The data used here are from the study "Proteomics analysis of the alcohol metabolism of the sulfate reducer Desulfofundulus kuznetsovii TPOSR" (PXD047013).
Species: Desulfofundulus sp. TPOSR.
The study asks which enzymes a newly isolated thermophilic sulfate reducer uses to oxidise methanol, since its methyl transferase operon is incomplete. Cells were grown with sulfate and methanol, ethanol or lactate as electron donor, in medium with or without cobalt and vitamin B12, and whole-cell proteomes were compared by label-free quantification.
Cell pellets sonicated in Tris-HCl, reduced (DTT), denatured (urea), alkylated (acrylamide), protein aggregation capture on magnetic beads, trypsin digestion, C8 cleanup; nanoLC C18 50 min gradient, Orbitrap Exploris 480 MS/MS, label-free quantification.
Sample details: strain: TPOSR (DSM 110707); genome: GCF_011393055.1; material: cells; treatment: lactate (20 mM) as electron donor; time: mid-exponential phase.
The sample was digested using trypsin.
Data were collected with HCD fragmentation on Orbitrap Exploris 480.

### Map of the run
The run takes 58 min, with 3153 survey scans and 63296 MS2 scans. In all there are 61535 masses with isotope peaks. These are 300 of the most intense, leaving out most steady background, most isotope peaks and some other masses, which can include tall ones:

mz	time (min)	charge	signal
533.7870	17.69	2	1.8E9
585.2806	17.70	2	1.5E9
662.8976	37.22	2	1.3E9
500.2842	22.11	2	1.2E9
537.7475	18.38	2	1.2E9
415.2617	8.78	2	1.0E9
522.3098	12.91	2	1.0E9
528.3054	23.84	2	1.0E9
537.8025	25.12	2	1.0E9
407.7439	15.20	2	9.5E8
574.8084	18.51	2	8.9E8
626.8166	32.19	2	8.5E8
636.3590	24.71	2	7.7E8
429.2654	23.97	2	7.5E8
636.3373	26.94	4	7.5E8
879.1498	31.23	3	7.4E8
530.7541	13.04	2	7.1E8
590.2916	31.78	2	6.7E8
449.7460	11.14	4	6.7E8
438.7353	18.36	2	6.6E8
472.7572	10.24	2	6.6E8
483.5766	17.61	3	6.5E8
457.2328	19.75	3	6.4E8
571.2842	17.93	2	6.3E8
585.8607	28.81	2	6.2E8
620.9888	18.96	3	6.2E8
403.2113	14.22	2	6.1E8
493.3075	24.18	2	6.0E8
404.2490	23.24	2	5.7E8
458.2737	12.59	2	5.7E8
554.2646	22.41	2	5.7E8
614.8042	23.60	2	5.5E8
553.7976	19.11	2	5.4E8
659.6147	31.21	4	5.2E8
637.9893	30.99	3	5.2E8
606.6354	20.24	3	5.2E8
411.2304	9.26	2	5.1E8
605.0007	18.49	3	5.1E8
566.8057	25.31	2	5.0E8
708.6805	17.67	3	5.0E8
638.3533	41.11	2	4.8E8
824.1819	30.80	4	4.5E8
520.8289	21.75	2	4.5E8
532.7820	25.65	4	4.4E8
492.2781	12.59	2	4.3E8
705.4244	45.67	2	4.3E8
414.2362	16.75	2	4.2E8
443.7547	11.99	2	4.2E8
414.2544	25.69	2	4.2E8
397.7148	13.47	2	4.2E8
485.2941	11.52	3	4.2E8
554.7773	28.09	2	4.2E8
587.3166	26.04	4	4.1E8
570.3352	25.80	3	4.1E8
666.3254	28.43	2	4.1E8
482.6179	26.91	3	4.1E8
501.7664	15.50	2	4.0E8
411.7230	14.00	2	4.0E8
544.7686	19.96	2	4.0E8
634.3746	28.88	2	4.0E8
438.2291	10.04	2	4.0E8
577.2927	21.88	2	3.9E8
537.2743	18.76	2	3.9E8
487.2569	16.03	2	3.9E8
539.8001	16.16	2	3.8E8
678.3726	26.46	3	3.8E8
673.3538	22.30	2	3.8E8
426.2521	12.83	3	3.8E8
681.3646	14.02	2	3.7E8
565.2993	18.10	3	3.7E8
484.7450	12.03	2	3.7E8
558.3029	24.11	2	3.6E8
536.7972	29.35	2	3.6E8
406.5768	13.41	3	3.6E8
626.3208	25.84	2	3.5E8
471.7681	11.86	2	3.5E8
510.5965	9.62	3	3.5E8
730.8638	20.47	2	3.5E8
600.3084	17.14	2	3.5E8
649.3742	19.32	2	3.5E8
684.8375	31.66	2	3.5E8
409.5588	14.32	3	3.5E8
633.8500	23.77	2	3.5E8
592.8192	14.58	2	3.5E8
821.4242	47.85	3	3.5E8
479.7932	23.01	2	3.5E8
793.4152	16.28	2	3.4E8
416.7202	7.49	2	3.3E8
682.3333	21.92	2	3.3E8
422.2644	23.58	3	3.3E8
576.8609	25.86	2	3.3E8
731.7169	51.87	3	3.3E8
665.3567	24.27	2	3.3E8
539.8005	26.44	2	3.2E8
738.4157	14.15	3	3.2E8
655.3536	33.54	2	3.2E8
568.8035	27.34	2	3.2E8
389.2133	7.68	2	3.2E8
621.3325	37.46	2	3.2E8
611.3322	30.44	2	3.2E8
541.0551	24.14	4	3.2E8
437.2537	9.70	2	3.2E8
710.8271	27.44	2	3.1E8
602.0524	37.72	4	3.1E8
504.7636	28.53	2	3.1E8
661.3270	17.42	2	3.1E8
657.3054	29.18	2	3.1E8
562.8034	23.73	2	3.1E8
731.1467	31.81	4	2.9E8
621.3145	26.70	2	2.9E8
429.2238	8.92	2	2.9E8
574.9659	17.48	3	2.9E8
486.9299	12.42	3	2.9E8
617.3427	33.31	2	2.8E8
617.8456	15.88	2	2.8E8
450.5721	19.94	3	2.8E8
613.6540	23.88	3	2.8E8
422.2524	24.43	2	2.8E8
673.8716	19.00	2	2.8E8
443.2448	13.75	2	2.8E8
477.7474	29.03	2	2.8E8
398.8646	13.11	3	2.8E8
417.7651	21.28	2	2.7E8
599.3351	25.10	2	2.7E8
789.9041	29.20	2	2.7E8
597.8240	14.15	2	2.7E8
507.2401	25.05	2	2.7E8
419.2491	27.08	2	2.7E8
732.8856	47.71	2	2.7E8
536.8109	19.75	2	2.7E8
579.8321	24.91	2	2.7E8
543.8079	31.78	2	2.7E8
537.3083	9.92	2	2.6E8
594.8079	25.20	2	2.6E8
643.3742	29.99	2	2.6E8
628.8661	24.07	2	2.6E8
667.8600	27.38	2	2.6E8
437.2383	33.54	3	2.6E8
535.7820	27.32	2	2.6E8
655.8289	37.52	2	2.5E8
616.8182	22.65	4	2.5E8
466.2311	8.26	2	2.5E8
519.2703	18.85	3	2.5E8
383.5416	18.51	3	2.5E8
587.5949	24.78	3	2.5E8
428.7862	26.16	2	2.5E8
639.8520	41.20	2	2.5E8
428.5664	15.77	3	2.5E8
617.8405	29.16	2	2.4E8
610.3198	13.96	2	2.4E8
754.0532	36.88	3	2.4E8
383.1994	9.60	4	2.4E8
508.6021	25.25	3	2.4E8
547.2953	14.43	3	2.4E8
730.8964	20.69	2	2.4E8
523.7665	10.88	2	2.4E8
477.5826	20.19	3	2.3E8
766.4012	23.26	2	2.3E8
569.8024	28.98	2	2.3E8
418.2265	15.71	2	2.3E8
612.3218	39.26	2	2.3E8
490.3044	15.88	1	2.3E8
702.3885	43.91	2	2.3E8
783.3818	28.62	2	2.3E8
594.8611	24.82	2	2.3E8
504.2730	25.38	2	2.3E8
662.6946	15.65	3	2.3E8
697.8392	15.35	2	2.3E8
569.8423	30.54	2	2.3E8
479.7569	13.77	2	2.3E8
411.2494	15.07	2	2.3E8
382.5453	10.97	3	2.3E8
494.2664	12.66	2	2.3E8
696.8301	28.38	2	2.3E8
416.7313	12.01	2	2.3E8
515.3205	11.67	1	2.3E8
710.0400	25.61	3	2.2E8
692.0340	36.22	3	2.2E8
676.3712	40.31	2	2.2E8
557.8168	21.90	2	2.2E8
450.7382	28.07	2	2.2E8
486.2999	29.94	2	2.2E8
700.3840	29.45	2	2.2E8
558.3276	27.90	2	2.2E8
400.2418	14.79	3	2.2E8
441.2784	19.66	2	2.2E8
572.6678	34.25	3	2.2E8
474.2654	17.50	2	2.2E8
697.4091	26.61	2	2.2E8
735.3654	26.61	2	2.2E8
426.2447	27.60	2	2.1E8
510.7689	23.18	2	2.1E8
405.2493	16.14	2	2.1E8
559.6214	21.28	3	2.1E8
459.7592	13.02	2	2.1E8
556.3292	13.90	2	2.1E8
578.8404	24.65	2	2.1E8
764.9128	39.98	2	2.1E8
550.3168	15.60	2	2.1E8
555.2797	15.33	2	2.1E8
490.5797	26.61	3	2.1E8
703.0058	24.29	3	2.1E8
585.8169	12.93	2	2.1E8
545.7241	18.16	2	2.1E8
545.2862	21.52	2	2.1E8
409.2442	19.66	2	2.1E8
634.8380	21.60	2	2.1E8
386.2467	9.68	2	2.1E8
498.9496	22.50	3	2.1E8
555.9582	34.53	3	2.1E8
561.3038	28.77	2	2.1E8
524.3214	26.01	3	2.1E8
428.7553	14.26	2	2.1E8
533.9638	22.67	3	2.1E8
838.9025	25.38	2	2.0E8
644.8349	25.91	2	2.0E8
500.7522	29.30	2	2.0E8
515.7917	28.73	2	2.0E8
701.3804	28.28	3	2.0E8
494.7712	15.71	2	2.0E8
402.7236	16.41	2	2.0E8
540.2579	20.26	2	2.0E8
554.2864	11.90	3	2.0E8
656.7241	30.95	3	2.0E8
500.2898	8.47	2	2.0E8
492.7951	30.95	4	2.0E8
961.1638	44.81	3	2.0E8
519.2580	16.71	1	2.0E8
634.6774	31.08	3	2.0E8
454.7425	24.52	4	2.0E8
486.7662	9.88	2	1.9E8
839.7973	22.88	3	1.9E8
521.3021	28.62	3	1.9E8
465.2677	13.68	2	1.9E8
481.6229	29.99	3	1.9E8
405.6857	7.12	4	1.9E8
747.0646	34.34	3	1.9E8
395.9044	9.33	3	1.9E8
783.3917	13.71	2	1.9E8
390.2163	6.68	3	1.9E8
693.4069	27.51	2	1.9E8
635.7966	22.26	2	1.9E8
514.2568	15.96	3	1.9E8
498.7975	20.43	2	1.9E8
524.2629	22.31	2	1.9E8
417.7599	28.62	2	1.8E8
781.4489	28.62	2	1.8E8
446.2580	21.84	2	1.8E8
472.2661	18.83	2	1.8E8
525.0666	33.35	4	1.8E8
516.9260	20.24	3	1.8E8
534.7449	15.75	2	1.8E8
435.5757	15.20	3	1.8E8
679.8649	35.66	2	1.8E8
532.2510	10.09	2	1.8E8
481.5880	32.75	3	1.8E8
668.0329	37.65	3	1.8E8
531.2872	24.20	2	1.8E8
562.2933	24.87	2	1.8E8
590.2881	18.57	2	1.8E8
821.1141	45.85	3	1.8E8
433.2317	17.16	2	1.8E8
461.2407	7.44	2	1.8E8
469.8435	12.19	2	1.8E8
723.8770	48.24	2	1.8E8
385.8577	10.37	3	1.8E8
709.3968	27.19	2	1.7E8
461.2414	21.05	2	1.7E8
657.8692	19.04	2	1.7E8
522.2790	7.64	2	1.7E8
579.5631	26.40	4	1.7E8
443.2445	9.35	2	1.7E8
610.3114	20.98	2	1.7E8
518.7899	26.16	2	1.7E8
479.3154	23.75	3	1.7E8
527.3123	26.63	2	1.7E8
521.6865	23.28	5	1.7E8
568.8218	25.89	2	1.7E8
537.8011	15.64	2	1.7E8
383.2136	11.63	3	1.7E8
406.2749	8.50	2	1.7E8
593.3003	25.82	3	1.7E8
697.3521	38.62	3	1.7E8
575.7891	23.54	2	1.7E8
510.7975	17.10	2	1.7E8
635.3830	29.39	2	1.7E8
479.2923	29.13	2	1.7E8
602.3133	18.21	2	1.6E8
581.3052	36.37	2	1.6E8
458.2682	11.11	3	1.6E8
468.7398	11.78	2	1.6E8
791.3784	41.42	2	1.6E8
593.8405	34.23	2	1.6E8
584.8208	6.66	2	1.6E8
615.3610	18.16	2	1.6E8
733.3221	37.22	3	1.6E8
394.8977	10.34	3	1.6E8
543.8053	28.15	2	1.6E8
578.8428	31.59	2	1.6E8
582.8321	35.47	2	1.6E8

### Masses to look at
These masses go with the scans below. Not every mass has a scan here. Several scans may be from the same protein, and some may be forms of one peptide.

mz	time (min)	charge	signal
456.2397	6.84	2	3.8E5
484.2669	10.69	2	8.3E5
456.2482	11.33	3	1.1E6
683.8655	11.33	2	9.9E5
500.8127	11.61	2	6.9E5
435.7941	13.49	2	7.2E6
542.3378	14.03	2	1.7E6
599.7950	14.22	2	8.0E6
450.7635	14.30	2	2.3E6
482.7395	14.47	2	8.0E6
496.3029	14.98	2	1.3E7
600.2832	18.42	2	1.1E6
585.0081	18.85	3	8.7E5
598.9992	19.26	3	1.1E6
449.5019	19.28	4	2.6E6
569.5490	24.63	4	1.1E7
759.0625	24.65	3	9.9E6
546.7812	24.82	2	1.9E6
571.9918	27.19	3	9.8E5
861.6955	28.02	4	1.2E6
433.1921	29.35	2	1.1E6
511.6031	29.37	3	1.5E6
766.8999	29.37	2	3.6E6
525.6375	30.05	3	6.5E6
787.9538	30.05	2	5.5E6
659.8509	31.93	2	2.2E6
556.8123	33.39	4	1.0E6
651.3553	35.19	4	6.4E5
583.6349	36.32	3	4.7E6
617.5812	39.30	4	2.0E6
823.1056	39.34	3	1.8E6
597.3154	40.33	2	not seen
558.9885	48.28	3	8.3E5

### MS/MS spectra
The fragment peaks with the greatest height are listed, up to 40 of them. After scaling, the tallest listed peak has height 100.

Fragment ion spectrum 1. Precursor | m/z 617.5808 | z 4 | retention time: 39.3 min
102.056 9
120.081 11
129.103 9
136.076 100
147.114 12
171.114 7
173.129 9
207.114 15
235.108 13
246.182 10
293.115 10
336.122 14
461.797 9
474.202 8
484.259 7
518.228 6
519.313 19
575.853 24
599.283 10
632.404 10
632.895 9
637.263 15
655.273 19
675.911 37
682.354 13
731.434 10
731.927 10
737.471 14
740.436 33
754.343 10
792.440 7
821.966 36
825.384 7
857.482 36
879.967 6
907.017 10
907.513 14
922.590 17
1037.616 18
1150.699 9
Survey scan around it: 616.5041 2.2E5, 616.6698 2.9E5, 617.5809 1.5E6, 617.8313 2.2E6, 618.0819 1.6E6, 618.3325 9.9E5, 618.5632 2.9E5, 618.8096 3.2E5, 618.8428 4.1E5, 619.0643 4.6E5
Annotation:
102.056 Imm-E
120.081 Imm-F
129.103 y1-H2O
136.076 Imm-Y
147.114 y1
171.114 int AV
207.114 int AY-CO
235.108 int AY
246.182 y2
293.115 int YE
336.122 b3
461.797 y9^2
519.313 y10^2
575.853 y11^2
637.263 b6-H2O
655.273 b6
675.911 y13^2
731.434 y14-H2O^2
731.927 y14-NH3^2
737.471 y7
740.436 y14^2
754.343 b7
821.966 y15^2
825.384 b8
857.482 y16^2
907.017 y17^2
907.513 y17^2+i
922.590 y9
1037.616 y10
1150.699 y11
Leading candidate: YGDFTAVAYESLLDGKGHLALVK
Estimated probability: 0.99
Protein: Riboflavin biosynthesis protein RibBA (ribBA, A0A1M6KFX9, Desulfofundulus thermosubterraneus)

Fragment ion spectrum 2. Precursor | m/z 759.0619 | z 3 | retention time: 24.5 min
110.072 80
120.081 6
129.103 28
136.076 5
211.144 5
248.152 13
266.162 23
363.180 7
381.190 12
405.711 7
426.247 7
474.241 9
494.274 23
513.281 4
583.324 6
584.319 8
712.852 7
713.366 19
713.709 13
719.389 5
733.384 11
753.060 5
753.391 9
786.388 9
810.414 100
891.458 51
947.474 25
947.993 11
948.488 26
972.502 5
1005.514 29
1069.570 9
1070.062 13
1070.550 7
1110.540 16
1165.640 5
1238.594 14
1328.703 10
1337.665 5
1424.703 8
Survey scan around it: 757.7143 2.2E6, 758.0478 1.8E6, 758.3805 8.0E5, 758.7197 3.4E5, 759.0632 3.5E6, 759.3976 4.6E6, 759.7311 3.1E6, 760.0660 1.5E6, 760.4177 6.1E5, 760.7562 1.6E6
Annotation:
110.072 Imm-H
120.081 Imm-F
136.076 Imm-Y
211.144 int LP
248.152 b2-H2O
266.162 b2
363.180 b3-H2O
381.190 b3
405.711 y8^2
426.247 y4
474.241 y9^2
494.274 b4
513.281 y5
583.324 b10^2
584.319 y6
712.852 y13^2
713.366 y7
733.384 b12^2
753.060 precursor-H2O^3
753.391 precursor-NH3^3
786.388 y14^2
810.414 y8
891.458 y16^2
947.474 y9
947.993 y17^2
1005.514 y18^2
1069.570 y19^2
1070.062 y19^2+i
1110.540 y10
1165.640 b10
1238.594 y11
1328.703 b11
1337.665 y12
1424.703 y13
Leading candidate: HKDLPLFSVQYHPEASPGPR
Estimated probability: 0.99
Protein: Carbamoyl phosphate synthase small chain (carA, A0A1M6BSX3, Desulfofundulus thermosubterraneus)

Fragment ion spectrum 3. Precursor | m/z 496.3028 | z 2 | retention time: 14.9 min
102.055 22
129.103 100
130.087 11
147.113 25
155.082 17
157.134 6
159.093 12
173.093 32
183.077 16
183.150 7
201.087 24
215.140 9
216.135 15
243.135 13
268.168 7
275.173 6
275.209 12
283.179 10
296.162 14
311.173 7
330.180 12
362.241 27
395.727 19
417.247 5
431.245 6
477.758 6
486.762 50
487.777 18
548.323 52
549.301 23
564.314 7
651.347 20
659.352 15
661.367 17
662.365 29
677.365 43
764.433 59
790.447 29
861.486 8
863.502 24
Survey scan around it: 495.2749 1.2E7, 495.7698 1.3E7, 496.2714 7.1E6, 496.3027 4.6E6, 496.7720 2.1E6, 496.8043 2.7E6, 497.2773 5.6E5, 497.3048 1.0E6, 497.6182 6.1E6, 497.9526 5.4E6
Annotation:
129.103 y1-H2O
130.087 y1-NH3
147.113 y1
275.173 y2
417.247 y4
564.314 y5
651.347 y6
764.433 y7
863.502 y8
Leading candidate: KVLSFAAQK
Estimated probability: 0.99
Protein: Prismane/CO dehydrogenase family protein (SAMN02745219_00170, A0A1M6AJH9, Desulfofundulus thermosubterraneus)

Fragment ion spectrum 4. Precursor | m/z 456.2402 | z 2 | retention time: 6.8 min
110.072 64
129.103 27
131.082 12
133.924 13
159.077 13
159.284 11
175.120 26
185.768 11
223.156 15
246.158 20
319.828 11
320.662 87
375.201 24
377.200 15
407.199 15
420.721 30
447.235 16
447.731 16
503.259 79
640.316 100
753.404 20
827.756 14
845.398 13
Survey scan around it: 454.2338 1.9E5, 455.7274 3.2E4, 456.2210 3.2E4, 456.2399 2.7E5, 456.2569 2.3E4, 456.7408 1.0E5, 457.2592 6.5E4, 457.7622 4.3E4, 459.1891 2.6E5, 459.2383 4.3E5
Annotation:
110.072 Imm-H
131.082 a2
159.077 b2
175.120 y1
246.158 y2
320.662 y5^2
375.201 y3
377.200 y6^2
420.721 y7^2
447.235 precursor-H2O^2
447.731 precursor-NH3^2
503.259 y4
640.316 y5
753.404 y6
Leading candidate: ASLHQEAR
Estimated probability: 0.99
Protein: Tetratricopeptide repeat-containing protein (SAMN02745219_00746, A0A1M6CSI7, Desulfofundulus thermosubterraneus)

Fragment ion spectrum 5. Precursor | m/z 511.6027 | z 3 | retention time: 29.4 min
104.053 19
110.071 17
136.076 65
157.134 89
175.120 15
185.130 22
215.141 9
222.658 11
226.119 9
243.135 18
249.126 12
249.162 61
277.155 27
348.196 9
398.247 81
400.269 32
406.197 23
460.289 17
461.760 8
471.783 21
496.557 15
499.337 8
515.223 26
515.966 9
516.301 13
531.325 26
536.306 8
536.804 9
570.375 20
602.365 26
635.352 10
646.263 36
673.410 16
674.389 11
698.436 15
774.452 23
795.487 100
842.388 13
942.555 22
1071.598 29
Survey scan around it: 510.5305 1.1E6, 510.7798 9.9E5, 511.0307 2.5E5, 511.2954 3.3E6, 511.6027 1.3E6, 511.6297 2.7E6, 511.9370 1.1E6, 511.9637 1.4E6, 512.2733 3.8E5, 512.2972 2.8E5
Annotation:
104.053 Imm-M
175.120 y1
460.289 y4
515.223 b4
531.325 y5
602.365 y6
646.263 b5
673.410 y7
774.452 y8
842.388 b7-H2O
Leading candidate: RDENMLTAAAALTR
Estimated probability: 0.99
Protein: Tetratricopeptide repeat-containing protein (SAMN02745219_00746, A0A1M6CSI7, Desulfofundulus thermosubterraneus)
Likely co-fragmented peptide: AIYIEFPQAVPKR (3+, m/z 511.30): b2 185.130, b3 348.196, y3 400.269, y4 499.337, y5 570.375, y6 698.436, y7 795.487, y8 942.555, y9 1071.598

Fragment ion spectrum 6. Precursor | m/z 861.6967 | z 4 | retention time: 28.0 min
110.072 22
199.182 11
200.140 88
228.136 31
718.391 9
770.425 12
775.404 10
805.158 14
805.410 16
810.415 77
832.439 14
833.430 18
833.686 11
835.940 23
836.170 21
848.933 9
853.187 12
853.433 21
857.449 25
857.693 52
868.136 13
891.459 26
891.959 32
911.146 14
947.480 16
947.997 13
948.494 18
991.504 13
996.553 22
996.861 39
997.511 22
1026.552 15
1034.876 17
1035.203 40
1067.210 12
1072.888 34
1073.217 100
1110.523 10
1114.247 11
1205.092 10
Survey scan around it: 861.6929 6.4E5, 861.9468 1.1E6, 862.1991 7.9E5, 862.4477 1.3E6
Against scan 2, the neutral mass is about 1168.59 Da heavier. Recurring here: scan 2's y8, y9, y10, y16^2 and y17^2.
Annotation:
110.072 Imm-H
200.140 a2
228.136 b2
775.404 b14^2
810.415 y8
857.449 precursor-NH3^4
857.693 precursor-NH3^4+i
891.459 y16^2
891.959 y16^2+i
911.146 b24^3
947.480 y9
947.997 y17^2
948.494 y17^2+i
1034.876 y28^3
1035.203 y28^3+i
1072.888 y29^3
1073.217 y29^3+i
1110.523 y10
Leading candidate: NLNDGTVEGIRHKDLPLFSVQYHPEASPGPR
Estimated probability: 0.90
Protein: Carbamoyl phosphate synthase small chain (carA, A0A1M6BSX3, Desulfofundulus thermosubterraneus)

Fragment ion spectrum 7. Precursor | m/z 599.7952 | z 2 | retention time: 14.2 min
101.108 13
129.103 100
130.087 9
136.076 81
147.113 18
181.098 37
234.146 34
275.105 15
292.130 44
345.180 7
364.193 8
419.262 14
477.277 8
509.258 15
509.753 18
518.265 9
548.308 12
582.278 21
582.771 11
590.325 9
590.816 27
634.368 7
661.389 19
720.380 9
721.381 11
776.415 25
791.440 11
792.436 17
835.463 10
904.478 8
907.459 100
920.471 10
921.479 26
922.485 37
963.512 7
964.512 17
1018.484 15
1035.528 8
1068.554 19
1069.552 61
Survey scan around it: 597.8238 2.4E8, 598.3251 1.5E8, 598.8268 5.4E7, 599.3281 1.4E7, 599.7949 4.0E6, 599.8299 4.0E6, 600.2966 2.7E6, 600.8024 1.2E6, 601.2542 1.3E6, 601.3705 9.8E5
Annotation:
101.108 Imm-K
129.103 y1-H2O
130.087 y1-NH3
136.076 Imm-Y
147.113 y1
275.105 b2-NH3
292.130 b2
419.262 y4
509.258 y9-H2O^2
509.753 y9-NH3^2
518.265 y9^2
548.308 y5
661.389 y6
776.415 y7
907.459 y8
1018.484 y9-NH3
1035.528 y9
Leading candidate: YQMDIESGKK
Estimated probability: 0.99
Protein: methylmalonyl-CoA mutase (SAMN02745219_00420, A0A1M6BJS7, Desulfofundulus thermosubterraneus)

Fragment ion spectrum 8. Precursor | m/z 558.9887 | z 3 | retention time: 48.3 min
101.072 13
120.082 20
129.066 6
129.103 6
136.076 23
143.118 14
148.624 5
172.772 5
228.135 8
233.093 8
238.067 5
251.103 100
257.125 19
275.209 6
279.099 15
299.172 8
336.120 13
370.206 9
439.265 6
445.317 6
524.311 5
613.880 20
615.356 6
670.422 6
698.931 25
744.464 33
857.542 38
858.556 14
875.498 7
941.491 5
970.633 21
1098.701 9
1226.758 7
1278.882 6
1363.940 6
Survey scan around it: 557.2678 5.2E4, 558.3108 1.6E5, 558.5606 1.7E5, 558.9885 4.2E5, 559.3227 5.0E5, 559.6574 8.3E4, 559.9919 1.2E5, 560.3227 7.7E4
Annotation:
101.072 Imm-Q
129.066 int GA
129.103 y1-H2O
136.076 Imm-Y
228.135 int GIG
251.103 a2
257.125 int GAQ
275.209 y2
279.099 b2
299.172 int GIGA
336.120 b3
445.317 y4
613.880 y12^2
670.422 y13^2
698.931 y14^2
744.464 y7
857.542 y8
970.633 y9
1098.701 y10
1226.758 y12
Leading candidate: DYGIGAQILADLGLKK
Estimated probability: 0.99
Protein: Riboflavin biosynthesis protein RibBA (ribBA, A0A1M6KFX9, Desulfofundulus thermosubterraneus)

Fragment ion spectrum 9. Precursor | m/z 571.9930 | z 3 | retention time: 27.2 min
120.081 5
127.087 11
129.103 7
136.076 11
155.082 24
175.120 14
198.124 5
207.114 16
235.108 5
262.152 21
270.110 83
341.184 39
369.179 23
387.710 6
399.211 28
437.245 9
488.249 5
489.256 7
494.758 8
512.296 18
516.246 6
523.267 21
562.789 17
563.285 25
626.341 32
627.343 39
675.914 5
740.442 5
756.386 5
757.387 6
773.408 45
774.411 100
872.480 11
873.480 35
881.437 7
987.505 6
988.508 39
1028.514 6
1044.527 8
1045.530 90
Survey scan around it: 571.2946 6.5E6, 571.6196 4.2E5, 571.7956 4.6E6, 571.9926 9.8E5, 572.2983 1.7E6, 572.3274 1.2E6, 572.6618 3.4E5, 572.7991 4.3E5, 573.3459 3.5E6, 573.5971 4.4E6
Annotation: no ion series assigned
Leading candidate: no confident match

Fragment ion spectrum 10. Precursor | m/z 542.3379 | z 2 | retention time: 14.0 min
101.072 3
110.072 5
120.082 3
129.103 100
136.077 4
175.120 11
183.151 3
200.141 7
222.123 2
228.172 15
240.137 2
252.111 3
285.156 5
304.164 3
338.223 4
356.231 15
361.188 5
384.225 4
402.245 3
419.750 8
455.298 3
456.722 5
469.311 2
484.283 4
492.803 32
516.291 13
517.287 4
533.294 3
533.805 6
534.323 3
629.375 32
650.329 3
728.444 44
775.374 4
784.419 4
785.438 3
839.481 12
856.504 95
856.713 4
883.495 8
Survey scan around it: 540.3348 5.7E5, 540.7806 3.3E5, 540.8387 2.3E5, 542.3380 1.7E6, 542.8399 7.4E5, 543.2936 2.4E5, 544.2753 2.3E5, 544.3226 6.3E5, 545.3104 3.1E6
Annotation:
101.072 Imm-Q
175.120 y1
228.172 b2
338.223 b3-H2O
356.231 b3
402.245 y3
455.298 b4
492.803 y8^2
516.291 y4
629.375 y5
728.444 y6
839.481 y7-NH3
856.504 y7
Leading candidate: VKQVLNNLR
Estimated probability: 0.99
Protein: methylmalonyl-CoA mutase (SAMN02745219_00420, A0A1M6BJS7, Desulfofundulus thermosubterraneus)

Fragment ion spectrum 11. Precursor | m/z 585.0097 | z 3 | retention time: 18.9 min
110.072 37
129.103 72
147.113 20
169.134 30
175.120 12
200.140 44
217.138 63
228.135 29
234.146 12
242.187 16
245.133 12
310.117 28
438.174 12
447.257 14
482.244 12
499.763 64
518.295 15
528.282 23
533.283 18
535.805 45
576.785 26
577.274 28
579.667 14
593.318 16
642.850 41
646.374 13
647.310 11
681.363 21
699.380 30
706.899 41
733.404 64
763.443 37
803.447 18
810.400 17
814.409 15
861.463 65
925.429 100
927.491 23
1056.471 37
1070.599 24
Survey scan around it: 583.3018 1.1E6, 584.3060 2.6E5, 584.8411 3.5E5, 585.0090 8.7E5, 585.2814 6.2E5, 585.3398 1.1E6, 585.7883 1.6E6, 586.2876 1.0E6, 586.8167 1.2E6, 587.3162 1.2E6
Annotation:
129.103 y1-H2O
147.113 y1
200.140 a2
228.135 b2
447.257 y4
535.805 y10^2
593.318 y11^2
642.850 y12^2
706.899 y13^2
763.443 y14^2
803.447 y7
1070.599 y10
Leading candidate: NLLKVDPAVAERQTAK
Estimated probability: 0.90
Protein: methylmalonyl-CoA mutase (SAMN02745219_00420, A0A1M6BJS7, Desulfofundulus thermosubterraneus)
Likely co-fragmented peptide: IMDEYAGGVSK (2+, m/z 585.28): y2 234.146, b2 245.133, y6 518.295, y7 681.363, y8 810.400, y9 925.429, y10 1056.471

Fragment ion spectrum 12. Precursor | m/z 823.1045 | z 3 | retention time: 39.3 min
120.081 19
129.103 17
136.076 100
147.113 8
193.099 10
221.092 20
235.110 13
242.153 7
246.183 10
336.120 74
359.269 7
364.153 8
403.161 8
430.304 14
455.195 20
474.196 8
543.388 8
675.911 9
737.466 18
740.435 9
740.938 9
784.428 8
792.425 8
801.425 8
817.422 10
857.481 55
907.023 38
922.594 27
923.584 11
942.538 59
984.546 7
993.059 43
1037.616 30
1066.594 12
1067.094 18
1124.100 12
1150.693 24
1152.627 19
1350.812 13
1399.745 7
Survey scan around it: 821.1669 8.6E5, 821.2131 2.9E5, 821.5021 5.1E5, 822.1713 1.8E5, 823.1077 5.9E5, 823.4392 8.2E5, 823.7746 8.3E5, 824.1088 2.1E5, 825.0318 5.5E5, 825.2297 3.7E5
Same neutral mass as scan 1, in a different charge state and at about the same time. The peaks in common include scan 1's y7, y9, y10, y11, y13^2, y14^2, y16^2 and y17^2.
Annotation:
120.081 Imm-F
129.103 y1-H2O
136.076 Imm-Y
147.113 y1
193.099 a2
221.092 b2
235.110 int AY
246.183 y2
336.120 b3
359.269 y3
364.153 int DFT
430.304 y4
543.388 y5
675.911 y13^2
737.466 y7
740.435 y14^2
740.938 y14^2+i
817.422 precursor-NH3^3
857.481 y16^2
907.023 y17^2
922.594 y9
942.538 y18^2
984.546 y19-NH3^2
993.059 y19^2
1037.616 y10
1066.594 y20^2
1067.094 y20^2+i
1124.100 y21^2
1150.693 y11
1152.627 y22^2
1350.812 y13
Leading candidate: YGDFTAVAYESLLDGKGHLALVK
Estimated probability: 0.99
Protein: Riboflavin biosynthesis protein RibBA (ribBA, A0A1M6KFX9, Desulfofundulus thermosubterraneus)

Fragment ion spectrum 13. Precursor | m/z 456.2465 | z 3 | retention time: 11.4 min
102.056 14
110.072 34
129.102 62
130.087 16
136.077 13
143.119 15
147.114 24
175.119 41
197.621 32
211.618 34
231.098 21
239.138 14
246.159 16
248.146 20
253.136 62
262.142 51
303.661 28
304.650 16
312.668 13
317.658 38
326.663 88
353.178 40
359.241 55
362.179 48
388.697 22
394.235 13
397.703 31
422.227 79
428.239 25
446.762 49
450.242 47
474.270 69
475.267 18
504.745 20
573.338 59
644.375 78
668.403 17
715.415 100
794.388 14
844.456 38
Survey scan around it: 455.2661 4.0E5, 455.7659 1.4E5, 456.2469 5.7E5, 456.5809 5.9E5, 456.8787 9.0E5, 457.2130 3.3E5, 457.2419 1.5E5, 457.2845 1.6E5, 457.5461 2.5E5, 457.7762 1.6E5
Annotation:
102.056 Imm-E
110.072 Imm-H
175.119 y1
211.618 b4^2
231.098 int TE
246.159 y2
253.136 b5-H2O^2
262.142 b5^2
317.658 b6-H2O^2
326.663 b6^2
353.178 b7-H2O^2
359.241 y3
362.179 b7^2
388.697 b8-H2O^2
394.235 a4
397.703 b8^2
422.227 b4
450.242 precursor-H2O^3
474.270 y4
504.745 b10^2
573.338 y5
644.375 y6
715.415 y7
794.388 b8
844.456 y8
Leading candidate: RAGHTEAAVDLAR
Estimated probability: 0.99
Protein: Riboflavin biosynthesis protein RibBA (ribBA, A0A1M6KFX9, Desulfofundulus thermosubterraneus)

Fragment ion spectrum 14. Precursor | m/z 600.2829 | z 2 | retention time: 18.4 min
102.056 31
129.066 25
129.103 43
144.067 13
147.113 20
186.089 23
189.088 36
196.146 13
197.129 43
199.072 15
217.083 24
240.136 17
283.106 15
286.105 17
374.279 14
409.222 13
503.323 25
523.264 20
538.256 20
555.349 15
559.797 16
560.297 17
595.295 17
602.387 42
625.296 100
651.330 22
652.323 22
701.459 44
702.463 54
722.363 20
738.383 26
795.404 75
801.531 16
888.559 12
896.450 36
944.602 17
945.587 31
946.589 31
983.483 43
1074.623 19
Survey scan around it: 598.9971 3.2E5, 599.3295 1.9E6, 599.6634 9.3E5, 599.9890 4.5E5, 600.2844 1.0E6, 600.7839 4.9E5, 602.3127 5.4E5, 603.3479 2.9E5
Annotation:
102.056 Imm-E
189.088 a2
199.072 b2-H2O
217.083 b2
286.105 b3-H2O
625.296 y5
738.383 y6
795.404 y7
896.450 y8
983.483 y9
Leading candidate: DTSTGISAYER
Estimated probability: 0.99
Protein: Riboflavin biosynthesis protein RibBA (ribBA, A0A1M6KFX9, Desulfofundulus thermosubterraneus)

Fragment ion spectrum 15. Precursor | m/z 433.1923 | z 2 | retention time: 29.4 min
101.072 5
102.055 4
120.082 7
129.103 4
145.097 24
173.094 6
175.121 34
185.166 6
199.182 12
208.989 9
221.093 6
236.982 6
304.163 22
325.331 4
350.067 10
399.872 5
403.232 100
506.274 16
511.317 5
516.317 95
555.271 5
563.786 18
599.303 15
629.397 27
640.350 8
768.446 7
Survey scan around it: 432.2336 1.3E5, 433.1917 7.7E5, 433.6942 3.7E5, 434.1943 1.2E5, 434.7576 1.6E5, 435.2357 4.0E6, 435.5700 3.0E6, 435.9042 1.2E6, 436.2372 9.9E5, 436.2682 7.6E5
Annotation: no ion series assigned
Leading candidate: no confident match

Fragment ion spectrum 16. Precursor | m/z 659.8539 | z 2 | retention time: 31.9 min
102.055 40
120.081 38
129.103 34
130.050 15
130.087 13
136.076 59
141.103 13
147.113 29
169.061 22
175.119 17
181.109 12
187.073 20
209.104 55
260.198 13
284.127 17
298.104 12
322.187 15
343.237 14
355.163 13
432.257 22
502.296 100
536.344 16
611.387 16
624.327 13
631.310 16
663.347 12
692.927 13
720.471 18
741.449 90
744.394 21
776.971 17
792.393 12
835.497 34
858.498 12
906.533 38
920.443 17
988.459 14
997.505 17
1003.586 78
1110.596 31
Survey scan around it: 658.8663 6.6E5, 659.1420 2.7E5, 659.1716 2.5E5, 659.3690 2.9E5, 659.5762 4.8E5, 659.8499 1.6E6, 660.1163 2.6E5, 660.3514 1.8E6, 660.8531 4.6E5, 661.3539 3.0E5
Annotation:
102.055 Imm-E
120.081 Imm-F
129.103 y1-H2O
130.087 y1-NH3
147.113 y1
181.109 a2
209.104 b2
322.187 b3
624.327 y10^2
988.459 b8
997.505 y8
1110.596 y9
Leading candidate: AHLNFFEEIAK
Estimated probability: 0.90
Protein: methylmalonyl-CoA mutase (SAMN02745219_00420, A0A1M6BJS7, Desulfofundulus thermosubterraneus)

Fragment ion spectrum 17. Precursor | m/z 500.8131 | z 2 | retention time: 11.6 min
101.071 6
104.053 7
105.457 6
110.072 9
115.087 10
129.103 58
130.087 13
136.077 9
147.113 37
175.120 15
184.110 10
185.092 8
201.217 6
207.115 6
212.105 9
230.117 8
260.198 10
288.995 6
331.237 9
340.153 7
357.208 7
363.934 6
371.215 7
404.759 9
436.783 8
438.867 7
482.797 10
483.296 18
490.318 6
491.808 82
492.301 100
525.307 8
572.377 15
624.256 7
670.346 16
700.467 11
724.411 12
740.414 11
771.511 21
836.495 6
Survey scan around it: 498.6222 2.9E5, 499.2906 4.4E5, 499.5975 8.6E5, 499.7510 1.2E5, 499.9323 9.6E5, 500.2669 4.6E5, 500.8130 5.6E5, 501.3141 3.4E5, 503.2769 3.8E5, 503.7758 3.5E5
Annotation:
101.071 a1
129.103 y1-H2O
130.087 y1-NH3
147.113 y1
212.105 b2-H2O
230.117 b2
260.198 y2
331.237 y3
371.215 b7^2
436.783 y8^2
491.808 precursor-H2O^2
492.301 precursor-NH3^2
525.307 b5-NH3
572.377 y5
700.467 y6
771.511 y7
836.495 b8-H2O
Leading candidate: QTAKLQALK
Estimated probability: 0.99
Protein: methylmalonyl-CoA mutase (SAMN02745219_00420, A0A1M6BJS7, Desulfofundulus thermosubterraneus)

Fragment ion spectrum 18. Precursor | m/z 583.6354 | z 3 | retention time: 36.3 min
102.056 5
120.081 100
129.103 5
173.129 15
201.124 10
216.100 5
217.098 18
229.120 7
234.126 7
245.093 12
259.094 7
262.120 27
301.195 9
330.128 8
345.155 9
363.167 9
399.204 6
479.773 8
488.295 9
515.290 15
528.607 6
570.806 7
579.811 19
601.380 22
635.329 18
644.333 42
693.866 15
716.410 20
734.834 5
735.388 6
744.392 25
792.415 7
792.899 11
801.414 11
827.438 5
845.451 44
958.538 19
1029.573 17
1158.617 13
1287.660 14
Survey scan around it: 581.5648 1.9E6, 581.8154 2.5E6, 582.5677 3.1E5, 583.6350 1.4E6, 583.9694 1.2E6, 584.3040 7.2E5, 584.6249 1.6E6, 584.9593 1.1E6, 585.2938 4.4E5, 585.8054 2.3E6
Annotation:
102.056 Imm-E
120.081 Imm-F
129.103 y1-H2O
173.129 int TV-CO
201.124 int TV
216.100 int NT
229.120 int VE
234.126 a2
245.093 b2-NH3
259.094 int EE
262.120 b2
301.195 y5^2
330.128 int EEA
345.155 b3-H2O
363.167 b3
479.773 y8^2
488.295 y4
515.290 y9^2
570.806 y10-H2O^2
579.811 y10^2
601.380 y5
635.329 y11-H2O^2
644.333 y11^2
693.866 y12^2
716.410 y6
735.388 y13-H2O^2
744.392 y13^2
792.415 y14-H2O^2
801.414 y14^2
827.438 y7-H2O
845.451 y7
958.538 y8
1029.573 y9
1158.617 y10
1287.660 y11
Leading candidate: FNTVEEAIEDIRQGK
Estimated probability: 0.99
Protein: Riboflavin biosynthesis protein RibBA (ribBA, A0A1M6KFX9, Desulfofundulus thermosubterraneus)

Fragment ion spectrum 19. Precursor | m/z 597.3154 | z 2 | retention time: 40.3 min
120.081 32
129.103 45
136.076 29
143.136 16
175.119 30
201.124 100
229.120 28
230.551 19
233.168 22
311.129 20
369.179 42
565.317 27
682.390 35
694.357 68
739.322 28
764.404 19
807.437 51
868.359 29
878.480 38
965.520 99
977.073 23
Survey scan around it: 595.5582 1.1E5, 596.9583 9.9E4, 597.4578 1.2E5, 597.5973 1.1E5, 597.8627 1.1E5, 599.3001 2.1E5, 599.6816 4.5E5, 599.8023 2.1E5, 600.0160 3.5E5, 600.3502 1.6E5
Annotation:
136.076 Imm-Y
175.119 y1
201.124 a2
229.120 b2
369.179 b4-H2O
565.317 y4
694.357 y5
807.437 y6
878.480 y7
965.520 y8
Leading candidate: DLSAIENYLR
Estimated probability: 0.99
Protein: Proteasome accessory factor B (SAMN02745219_00393, A0A1M6BCZ0, Desulfofundulus thermosubterraneus)

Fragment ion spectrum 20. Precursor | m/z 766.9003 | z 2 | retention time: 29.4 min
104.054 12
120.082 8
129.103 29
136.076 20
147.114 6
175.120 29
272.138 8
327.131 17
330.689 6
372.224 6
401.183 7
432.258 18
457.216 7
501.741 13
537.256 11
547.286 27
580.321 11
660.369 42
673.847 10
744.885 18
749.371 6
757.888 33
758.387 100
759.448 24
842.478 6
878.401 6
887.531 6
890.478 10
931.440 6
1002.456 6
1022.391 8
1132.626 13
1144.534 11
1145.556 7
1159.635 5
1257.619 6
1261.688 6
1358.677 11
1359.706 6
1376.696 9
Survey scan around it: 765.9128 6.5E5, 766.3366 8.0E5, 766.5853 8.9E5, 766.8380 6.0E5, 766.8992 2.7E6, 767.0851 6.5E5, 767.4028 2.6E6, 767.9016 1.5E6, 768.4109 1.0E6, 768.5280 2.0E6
Annotation:
104.054 Imm-M
175.120 y1
272.138 b2
372.224 y3-NH3
401.183 b3
457.216 b8-H2O^2
501.741 b9^2
537.256 b10^2
757.888 precursor-H2O^2
758.387 precursor-NH3^2
887.531 y9
931.440 b8
1002.456 b9
1132.626 y11
1144.534 b11
1257.619 b12
1358.677 b13
1376.696 y13
Leading candidate: RDENMLTAAAALTR
Estimated probability: 0.99
Protein: Tetratricopeptide repeat-containing protein (SAMN02745219_00746, A0A1M6CSI7, Desulfofundulus thermosubterraneus)

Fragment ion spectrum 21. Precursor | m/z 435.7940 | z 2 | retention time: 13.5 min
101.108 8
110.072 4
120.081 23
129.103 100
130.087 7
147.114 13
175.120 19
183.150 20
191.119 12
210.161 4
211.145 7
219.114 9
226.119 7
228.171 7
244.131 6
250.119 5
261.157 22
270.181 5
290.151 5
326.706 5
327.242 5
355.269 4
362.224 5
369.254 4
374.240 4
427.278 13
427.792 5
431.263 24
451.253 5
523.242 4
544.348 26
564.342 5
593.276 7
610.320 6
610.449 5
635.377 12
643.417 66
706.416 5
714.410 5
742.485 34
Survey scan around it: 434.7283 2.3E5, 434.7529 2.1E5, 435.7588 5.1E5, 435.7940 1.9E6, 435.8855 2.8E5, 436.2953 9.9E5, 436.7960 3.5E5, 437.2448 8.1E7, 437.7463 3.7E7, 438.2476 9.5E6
Annotation:
101.108 a1
129.103 y1-H2O
130.087 y1-NH3
147.114 y1
210.161 b2-H2O
211.145 b2-NH3
228.171 b2
244.131 y2-NH3
261.157 y2
270.181 int VIG
327.242 b3
369.254 int VVIG
374.240 y3
427.278 precursor-NH3^2
431.263 y4
544.348 y5
643.417 y6
742.485 y7
Leading candidate: KVVIGINK
Estimated probability: 0.99
Protein: methylmalonyl-CoA mutase (SAMN02745219_00420, A0A1M6BJS7, Desulfofundulus thermosubterraneus)

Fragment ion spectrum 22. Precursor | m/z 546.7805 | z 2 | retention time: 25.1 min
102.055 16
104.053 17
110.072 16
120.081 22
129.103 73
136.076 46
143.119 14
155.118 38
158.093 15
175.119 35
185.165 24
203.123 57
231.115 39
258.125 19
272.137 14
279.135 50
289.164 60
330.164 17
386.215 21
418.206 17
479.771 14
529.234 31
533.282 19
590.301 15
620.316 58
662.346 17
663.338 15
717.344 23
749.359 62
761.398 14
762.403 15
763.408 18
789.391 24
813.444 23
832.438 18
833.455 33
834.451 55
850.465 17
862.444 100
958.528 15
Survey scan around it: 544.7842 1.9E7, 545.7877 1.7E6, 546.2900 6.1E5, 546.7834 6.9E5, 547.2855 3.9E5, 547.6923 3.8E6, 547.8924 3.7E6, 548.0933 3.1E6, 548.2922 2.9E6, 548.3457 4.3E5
Annotation:
102.055 Imm-E
104.053 Imm-M
120.081 Imm-F
158.093 y1-NH3
175.119 y1
203.123 a2
231.115 b2
272.137 y2-NH3
289.164 y2
330.164 int LES
386.215 y3
533.282 y4
620.316 y5
749.359 y6
862.444 y7
Leading candidate: VMLESFPNR
Estimated probability: 0.99
Protein: Phosphoribosylglycinamide formyltransferase (purN, A0A1M6IVC9, Desulfofundulus thermosubterraneus)

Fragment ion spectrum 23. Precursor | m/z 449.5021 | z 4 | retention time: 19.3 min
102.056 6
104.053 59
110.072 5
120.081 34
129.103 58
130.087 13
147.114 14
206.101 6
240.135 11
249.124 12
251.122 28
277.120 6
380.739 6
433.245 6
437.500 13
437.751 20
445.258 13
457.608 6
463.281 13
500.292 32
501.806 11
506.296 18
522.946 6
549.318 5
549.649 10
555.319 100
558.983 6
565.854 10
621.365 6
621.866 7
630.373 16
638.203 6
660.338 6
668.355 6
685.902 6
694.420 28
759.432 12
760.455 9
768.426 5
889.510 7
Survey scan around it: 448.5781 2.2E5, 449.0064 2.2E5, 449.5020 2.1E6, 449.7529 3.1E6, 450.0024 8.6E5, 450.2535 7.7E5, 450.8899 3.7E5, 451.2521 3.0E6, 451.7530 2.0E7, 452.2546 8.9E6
Annotation:
102.056 Imm-E
104.053 Imm-M
120.081 Imm-F
129.103 y1-H2O
130.087 y1-NH3
147.114 y1
249.124 int FE-CO
251.122 a2
277.120 int FE
380.739 y7^2
445.258 y8^2
463.281 y12^3
501.806 y9^2
506.296 y13^3
555.319 y14^3
565.854 y10^2
621.365 y11-H2O^2
621.866 y11-NH3^2
630.373 y11^2
685.902 y12-NH3^2
694.420 y12^2
889.510 y8
Leading candidate: MFEKEKLESIRVSAK
Estimated probability: 0.99
Protein: methylmalonyl-CoA mutase (SAMN02745219_00420, A0A1M6BJS7, Desulfofundulus thermosubterraneus)

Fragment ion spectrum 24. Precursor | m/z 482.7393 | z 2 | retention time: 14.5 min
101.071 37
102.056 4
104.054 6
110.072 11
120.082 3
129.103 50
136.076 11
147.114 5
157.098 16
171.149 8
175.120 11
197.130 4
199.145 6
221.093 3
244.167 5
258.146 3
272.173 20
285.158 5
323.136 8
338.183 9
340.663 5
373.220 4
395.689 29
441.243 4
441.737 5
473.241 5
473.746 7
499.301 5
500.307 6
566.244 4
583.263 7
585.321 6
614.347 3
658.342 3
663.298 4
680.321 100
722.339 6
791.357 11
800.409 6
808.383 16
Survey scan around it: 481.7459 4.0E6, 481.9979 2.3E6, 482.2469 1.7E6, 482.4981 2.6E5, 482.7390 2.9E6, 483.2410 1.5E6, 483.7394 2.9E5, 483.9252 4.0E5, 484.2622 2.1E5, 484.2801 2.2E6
Annotation:
101.071 Imm-Q
104.054 Imm-M
129.103 a2
136.076 Imm-Y
157.098 b2
175.120 y1
285.158 b3
338.183 y2
340.663 y5^2
566.244 y4-NH3
583.263 y4
663.298 y5-NH3
680.321 y5
791.357 y6-NH3
808.383 y6
Leading candidate: GVQPNMYR
Estimated probability: 0.99
Protein: methylmalonyl-CoA mutase (SAMN02745219_00420, A0A1M6BJS7, Desulfofundulus thermosubterraneus)

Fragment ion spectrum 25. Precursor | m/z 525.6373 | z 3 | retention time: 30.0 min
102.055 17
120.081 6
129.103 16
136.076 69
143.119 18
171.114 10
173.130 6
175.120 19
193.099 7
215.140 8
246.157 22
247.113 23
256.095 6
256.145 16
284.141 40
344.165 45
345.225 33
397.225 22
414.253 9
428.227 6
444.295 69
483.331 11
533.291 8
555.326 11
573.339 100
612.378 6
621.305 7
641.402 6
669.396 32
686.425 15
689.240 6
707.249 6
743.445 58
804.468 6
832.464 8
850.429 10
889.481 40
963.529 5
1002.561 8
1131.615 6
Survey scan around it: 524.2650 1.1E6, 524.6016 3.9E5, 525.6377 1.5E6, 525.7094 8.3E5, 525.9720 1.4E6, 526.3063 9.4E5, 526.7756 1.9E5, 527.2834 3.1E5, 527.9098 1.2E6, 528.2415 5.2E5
Annotation:
102.055 Imm-E
136.076 Imm-Y
143.119 int GL-CO
171.114 int GL
175.120 y1
246.157 y2
345.225 y3
444.295 y4
483.331 b5
555.326 y5-H2O
573.339 y5
612.378 b6
641.402 a7
669.396 b7
686.425 y6
743.445 y7
804.468 a8
832.464 b8
889.481 b9
963.529 y9
1002.561 b10
1131.615 b11
Leading candidate: KIAGLEGYGLEVVAR
Estimated probability: 0.99
Protein: Riboflavin biosynthesis protein RibBA (ribBA, A0A1M6KFX9, Desulfofundulus thermosubterraneus)

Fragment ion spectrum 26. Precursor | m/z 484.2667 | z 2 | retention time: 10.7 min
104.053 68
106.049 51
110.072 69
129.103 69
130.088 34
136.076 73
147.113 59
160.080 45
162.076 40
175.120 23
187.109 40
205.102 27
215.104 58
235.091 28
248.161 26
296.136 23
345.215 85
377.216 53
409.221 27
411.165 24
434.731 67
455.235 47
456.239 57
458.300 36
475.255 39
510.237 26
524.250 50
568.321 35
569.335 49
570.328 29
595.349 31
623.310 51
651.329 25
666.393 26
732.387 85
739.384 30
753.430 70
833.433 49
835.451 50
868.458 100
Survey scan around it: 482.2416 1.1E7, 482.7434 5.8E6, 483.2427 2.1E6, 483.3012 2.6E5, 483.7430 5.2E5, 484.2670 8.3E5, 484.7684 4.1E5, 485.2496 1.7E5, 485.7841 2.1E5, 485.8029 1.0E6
Annotation:
110.072 Imm-H
129.103 y1-H2O
130.088 y1-NH3
147.113 y1
187.109 a2
215.104 b2
248.161 y2
296.136 int SAH
345.215 y3
377.216 y7^2
409.221 int SAHL
411.165 int DSAH
434.731 y8^2
458.300 y4
510.237 b5
623.310 b6
666.393 y6
753.430 y7
868.458 y8
Leading candidate: VDSAHLPTK
Estimated probability: 0.99
Protein: Riboflavin biosynthesis protein RibBA (ribBA, A0A1M6KFX9, Desulfofundulus thermosubterraneus)

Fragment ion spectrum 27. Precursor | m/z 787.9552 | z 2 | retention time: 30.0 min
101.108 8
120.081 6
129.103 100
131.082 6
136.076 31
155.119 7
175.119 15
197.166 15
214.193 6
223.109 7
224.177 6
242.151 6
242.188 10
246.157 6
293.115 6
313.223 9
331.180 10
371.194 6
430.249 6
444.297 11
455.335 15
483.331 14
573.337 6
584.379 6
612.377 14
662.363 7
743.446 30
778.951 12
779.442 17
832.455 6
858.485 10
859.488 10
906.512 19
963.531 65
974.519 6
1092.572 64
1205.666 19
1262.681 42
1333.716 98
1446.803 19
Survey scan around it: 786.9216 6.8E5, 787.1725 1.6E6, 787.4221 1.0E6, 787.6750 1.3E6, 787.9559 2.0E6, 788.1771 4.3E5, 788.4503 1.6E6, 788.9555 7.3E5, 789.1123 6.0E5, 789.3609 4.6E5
Same neutral mass as scan 25, at another charge and at about the same time. Recurring here: that scan's b6, b8, y1, y2, y4, y5, y7 and y9.
Annotation:
101.108 a1
136.076 Imm-Y
175.119 y1
214.193 a2
224.177 b2-H2O
242.151 int IAG
242.188 b2
246.157 y2
313.223 b3
371.194 int AGLE
444.297 y4
455.335 a5
483.331 b5
573.337 y5
584.379 a6
612.377 b6
743.446 y7
778.951 precursor-H2O^2
779.442 precursor-NH3^2
832.455 b8
906.512 y8
963.531 y9
1092.572 y10
1205.666 y11
1262.681 y12
1333.716 y13
1446.803 y14
Leading candidate: KIAGLEGYGLEVVAR
Estimated probability: 0.99
Protein: Riboflavin biosynthesis protein RibBA (ribBA, A0A1M6KFX9, Desulfofundulus thermosubterraneus)

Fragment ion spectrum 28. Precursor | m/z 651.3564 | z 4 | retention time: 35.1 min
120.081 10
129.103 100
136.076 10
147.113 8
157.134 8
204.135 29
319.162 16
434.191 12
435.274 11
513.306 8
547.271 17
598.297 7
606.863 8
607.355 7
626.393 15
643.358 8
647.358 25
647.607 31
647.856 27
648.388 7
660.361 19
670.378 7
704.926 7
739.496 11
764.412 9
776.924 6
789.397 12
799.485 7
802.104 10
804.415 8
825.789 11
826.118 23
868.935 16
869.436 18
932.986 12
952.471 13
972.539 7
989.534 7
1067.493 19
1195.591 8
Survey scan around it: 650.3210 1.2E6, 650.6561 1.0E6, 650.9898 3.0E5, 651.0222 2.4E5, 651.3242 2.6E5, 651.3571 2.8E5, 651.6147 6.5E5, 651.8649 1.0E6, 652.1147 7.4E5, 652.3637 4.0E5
Annotation: no ion series assigned
Leading candidate: no reliable match

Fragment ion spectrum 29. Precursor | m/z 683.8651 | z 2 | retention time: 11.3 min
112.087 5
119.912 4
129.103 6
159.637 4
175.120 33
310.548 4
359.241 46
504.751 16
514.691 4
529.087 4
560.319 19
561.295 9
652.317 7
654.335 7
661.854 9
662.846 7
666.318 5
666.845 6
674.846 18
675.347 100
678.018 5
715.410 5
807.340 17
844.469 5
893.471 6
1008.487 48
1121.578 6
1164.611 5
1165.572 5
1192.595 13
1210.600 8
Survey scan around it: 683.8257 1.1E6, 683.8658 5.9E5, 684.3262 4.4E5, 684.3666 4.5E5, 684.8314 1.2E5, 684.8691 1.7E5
Same neutral mass as scan 13, at another charge and at about the same time. Recurring here: scan 13's b10^2, y1, y3, y7 and y8.
Annotation:
112.087 Imm-R-NH3
175.120 y1
359.241 y3
504.751 b10^2
561.295 b11^2
652.317 b6
674.846 precursor-H2O^2
675.347 precursor-NH3^2
715.410 y7
844.469 y8
893.471 b9
1008.487 b10
1121.578 b11
1164.611 a12
1192.595 b12
1210.600 y12
Leading candidate: RAGHTEAAVDLAR
Estimated probability: 0.99
Protein: Riboflavin biosynthesis protein RibBA (ribBA, A0A1M6KFX9, Desulfofundulus thermosubterraneus)

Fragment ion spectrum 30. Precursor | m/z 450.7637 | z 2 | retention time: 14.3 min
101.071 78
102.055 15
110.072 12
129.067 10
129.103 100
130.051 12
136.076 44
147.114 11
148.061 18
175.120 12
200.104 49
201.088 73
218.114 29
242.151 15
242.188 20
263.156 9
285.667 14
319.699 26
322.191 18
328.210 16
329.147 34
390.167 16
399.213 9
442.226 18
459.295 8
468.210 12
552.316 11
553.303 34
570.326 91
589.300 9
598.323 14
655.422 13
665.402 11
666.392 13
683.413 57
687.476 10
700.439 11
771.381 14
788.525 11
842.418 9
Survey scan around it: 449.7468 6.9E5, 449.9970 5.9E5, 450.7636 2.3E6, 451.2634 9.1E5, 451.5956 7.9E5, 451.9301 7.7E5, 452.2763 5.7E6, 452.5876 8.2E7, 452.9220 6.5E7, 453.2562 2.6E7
Annotation:
101.071 Imm-Q
102.055 Imm-E
129.103 y1-H2O
147.114 y1
201.088 b2
242.151 int GAL
242.188 y2-H2O
329.147 b4
459.295 y4
683.413 y7-NH3
700.439 y7
Leading candidate: AEGALQALK
Estimated probability: 0.65
Protein: HAD-IC family P-type ATPase (GFC01_12985, A0A6N7ISV2, Desulfofundulus thermobenzoicus), if the peptide is right

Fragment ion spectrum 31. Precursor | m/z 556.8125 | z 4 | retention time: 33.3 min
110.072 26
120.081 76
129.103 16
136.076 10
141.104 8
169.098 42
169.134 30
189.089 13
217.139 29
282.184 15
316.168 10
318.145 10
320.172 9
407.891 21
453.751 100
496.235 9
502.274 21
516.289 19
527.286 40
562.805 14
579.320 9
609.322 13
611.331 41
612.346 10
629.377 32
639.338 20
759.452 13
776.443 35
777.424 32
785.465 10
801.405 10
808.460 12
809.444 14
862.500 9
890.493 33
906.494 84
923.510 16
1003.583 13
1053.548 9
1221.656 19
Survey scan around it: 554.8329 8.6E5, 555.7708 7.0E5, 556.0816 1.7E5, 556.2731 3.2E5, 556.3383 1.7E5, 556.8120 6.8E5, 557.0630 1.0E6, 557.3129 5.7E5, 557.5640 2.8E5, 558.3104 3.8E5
Annotation:
110.072 Imm-H
120.081 Imm-F
141.104 int PA-CO
169.098 int PA
217.139 a2
282.184 int PAL
316.168 int PAF
320.172 y5^2
407.891 y11^3
453.751 y8^2
496.235 int MNIH
502.274 y4
527.286 y9^2
562.805 y10^2
609.322 b5
611.331 y11^2
639.338 y5
808.460 y15^2
809.444 y7
862.500 a8
890.493 b8
906.494 y8
1003.583 b9
1221.656 y11
Leading candidate: IMNIHPALLPAFPGLHAQQR
Estimated probability: 0.90
Protein: Phosphoribosylglycinamide formyltransferase (purN, A0A1M6IVC9, Desulfofundulus thermosubterraneus)

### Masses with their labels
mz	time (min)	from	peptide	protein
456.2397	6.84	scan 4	ASLHQEAR	Tetratricopeptide repeat-containing protein (A0A1M6CSI7)
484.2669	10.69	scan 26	VDSAHLPTK	ribBA
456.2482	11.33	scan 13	RAGHTEAAVDLAR	ribBA
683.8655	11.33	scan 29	RAGHTEAAVDLAR	ribBA
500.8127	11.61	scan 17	QTAKLQALK	methylmalonyl-CoA mutase (A0A1M6BJS7)
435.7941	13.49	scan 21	KVVIGINK	methylmalonyl-CoA mutase (A0A1M6BJS7)
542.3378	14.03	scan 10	VKQVLNNLR	methylmalonyl-CoA mutase (A0A1M6BJS7)
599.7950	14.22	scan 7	YQMDIESGKK	methylmalonyl-CoA mutase (A0A1M6BJS7)
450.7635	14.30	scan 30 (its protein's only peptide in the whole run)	AEGALQALK (uncertain)	HAD-IC family P-type ATPase (A0A6N7ISV2), if the peptide is right (rests on one peptide)
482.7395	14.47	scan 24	GVQPNMYR	methylmalonyl-CoA mutase (A0A1M6BJS7)
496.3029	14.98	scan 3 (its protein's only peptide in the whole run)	KVLSFAAQK	Prismane/CO dehydrogenase family protein (A0A1M6AJH9) (rests on one peptide)
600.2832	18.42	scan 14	DTSTGISAYER	ribBA
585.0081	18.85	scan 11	NLLKVDPAVAERQTAK	methylmalonyl-CoA mutase (A0A1M6BJS7)
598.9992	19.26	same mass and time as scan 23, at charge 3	MFEKEKLESIRVSAK	methylmalonyl-CoA mutase (A0A1M6BJS7)
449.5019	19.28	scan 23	MFEKEKLESIRVSAK	methylmalonyl-CoA mutase (A0A1M6BJS7)
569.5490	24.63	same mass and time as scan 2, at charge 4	HKDLPLFSVQYHPEASPGPR	carA
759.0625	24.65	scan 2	HKDLPLFSVQYHPEASPGPR	carA
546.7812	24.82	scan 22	VMLESFPNR	purN
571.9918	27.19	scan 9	unknown	-
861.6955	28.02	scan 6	NLNDGTVEGIRHKDLPLFSVQYHPEASPGPR	carA
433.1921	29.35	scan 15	unknown	-
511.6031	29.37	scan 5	RDENMLTAAAALTR	Tetratricopeptide repeat-containing protein (A0A1M6CSI7)
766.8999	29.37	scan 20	RDENMLTAAAALTR	Tetratricopeptide repeat-containing protein (A0A1M6CSI7)
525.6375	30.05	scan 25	KIAGLEGYGLEVVAR	ribBA
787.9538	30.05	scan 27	KIAGLEGYGLEVVAR	ribBA
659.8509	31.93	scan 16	AHLNFFEEIAK	methylmalonyl-CoA mutase (A0A1M6BJS7)
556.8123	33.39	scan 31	IMNIHPALLPAFPGLHAQQR	purN
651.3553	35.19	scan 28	unknown	-
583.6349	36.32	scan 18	FNTVEEAIEDIRQGK	ribBA
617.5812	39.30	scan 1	YGDFTAVAYESLLDGKGHLALVK	ribBA
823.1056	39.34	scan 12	YGDFTAVAYESLLDGKGHLALVK	ribBA
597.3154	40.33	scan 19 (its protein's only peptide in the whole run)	DLSAIENYLR	Proteasome accessory factor B (A0A1M6BCZ0) (rests on one peptide)
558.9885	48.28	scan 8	DYGIGAQILADLGLKK	ribBA

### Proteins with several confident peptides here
- Scans 1, 8, 12, 13, 14, 18, 25, 26, 27 and 29: 7 peptides of Riboflavin biosynthesis protein RibBA (ribBA, A0A1M6KFX9, Desulfofundulus thermosubterraneus). These scans cover residues 5-19, 95-105, 141-153, 210-241, 333-348 and 358-372 of its 405 residues.
- Scans 2 and 6: 2 peptides of Carbamoyl phosphate synthase small chain (carA, A0A1M6BSX3, Desulfofundulus thermosubterraneus). These scans cover residues 312-342 of its 358 residues.
- Scans 4, 5 and 20: 2 peptides of Tetratricopeptide repeat-containing protein (SAMN02745219_00746, A0A1M6CSI7, Desulfofundulus thermosubterraneus). These scans cover residues 270-283 and 300-307 of its 812 residues.
- Scans 7, 10, 11, 16, 17, 21, 23 and 24: 8 peptides of methylmalonyl-CoA mutase (SAMN02745219_00420, A0A1M6BJS7, Desulfofundulus thermosubterraneus). These scans cover residues 1-15, 72-79, 289-299, 451-467, 477-497 and 505-513 of its 556 residues.
- Scans 22 and 31: 2 peptides of Phosphoribosylglycinamide formyltransferase (purN, A0A1M6IVC9, Desulfofundulus thermosubterraneus). These scans cover residues 98-126 of its 204 residues.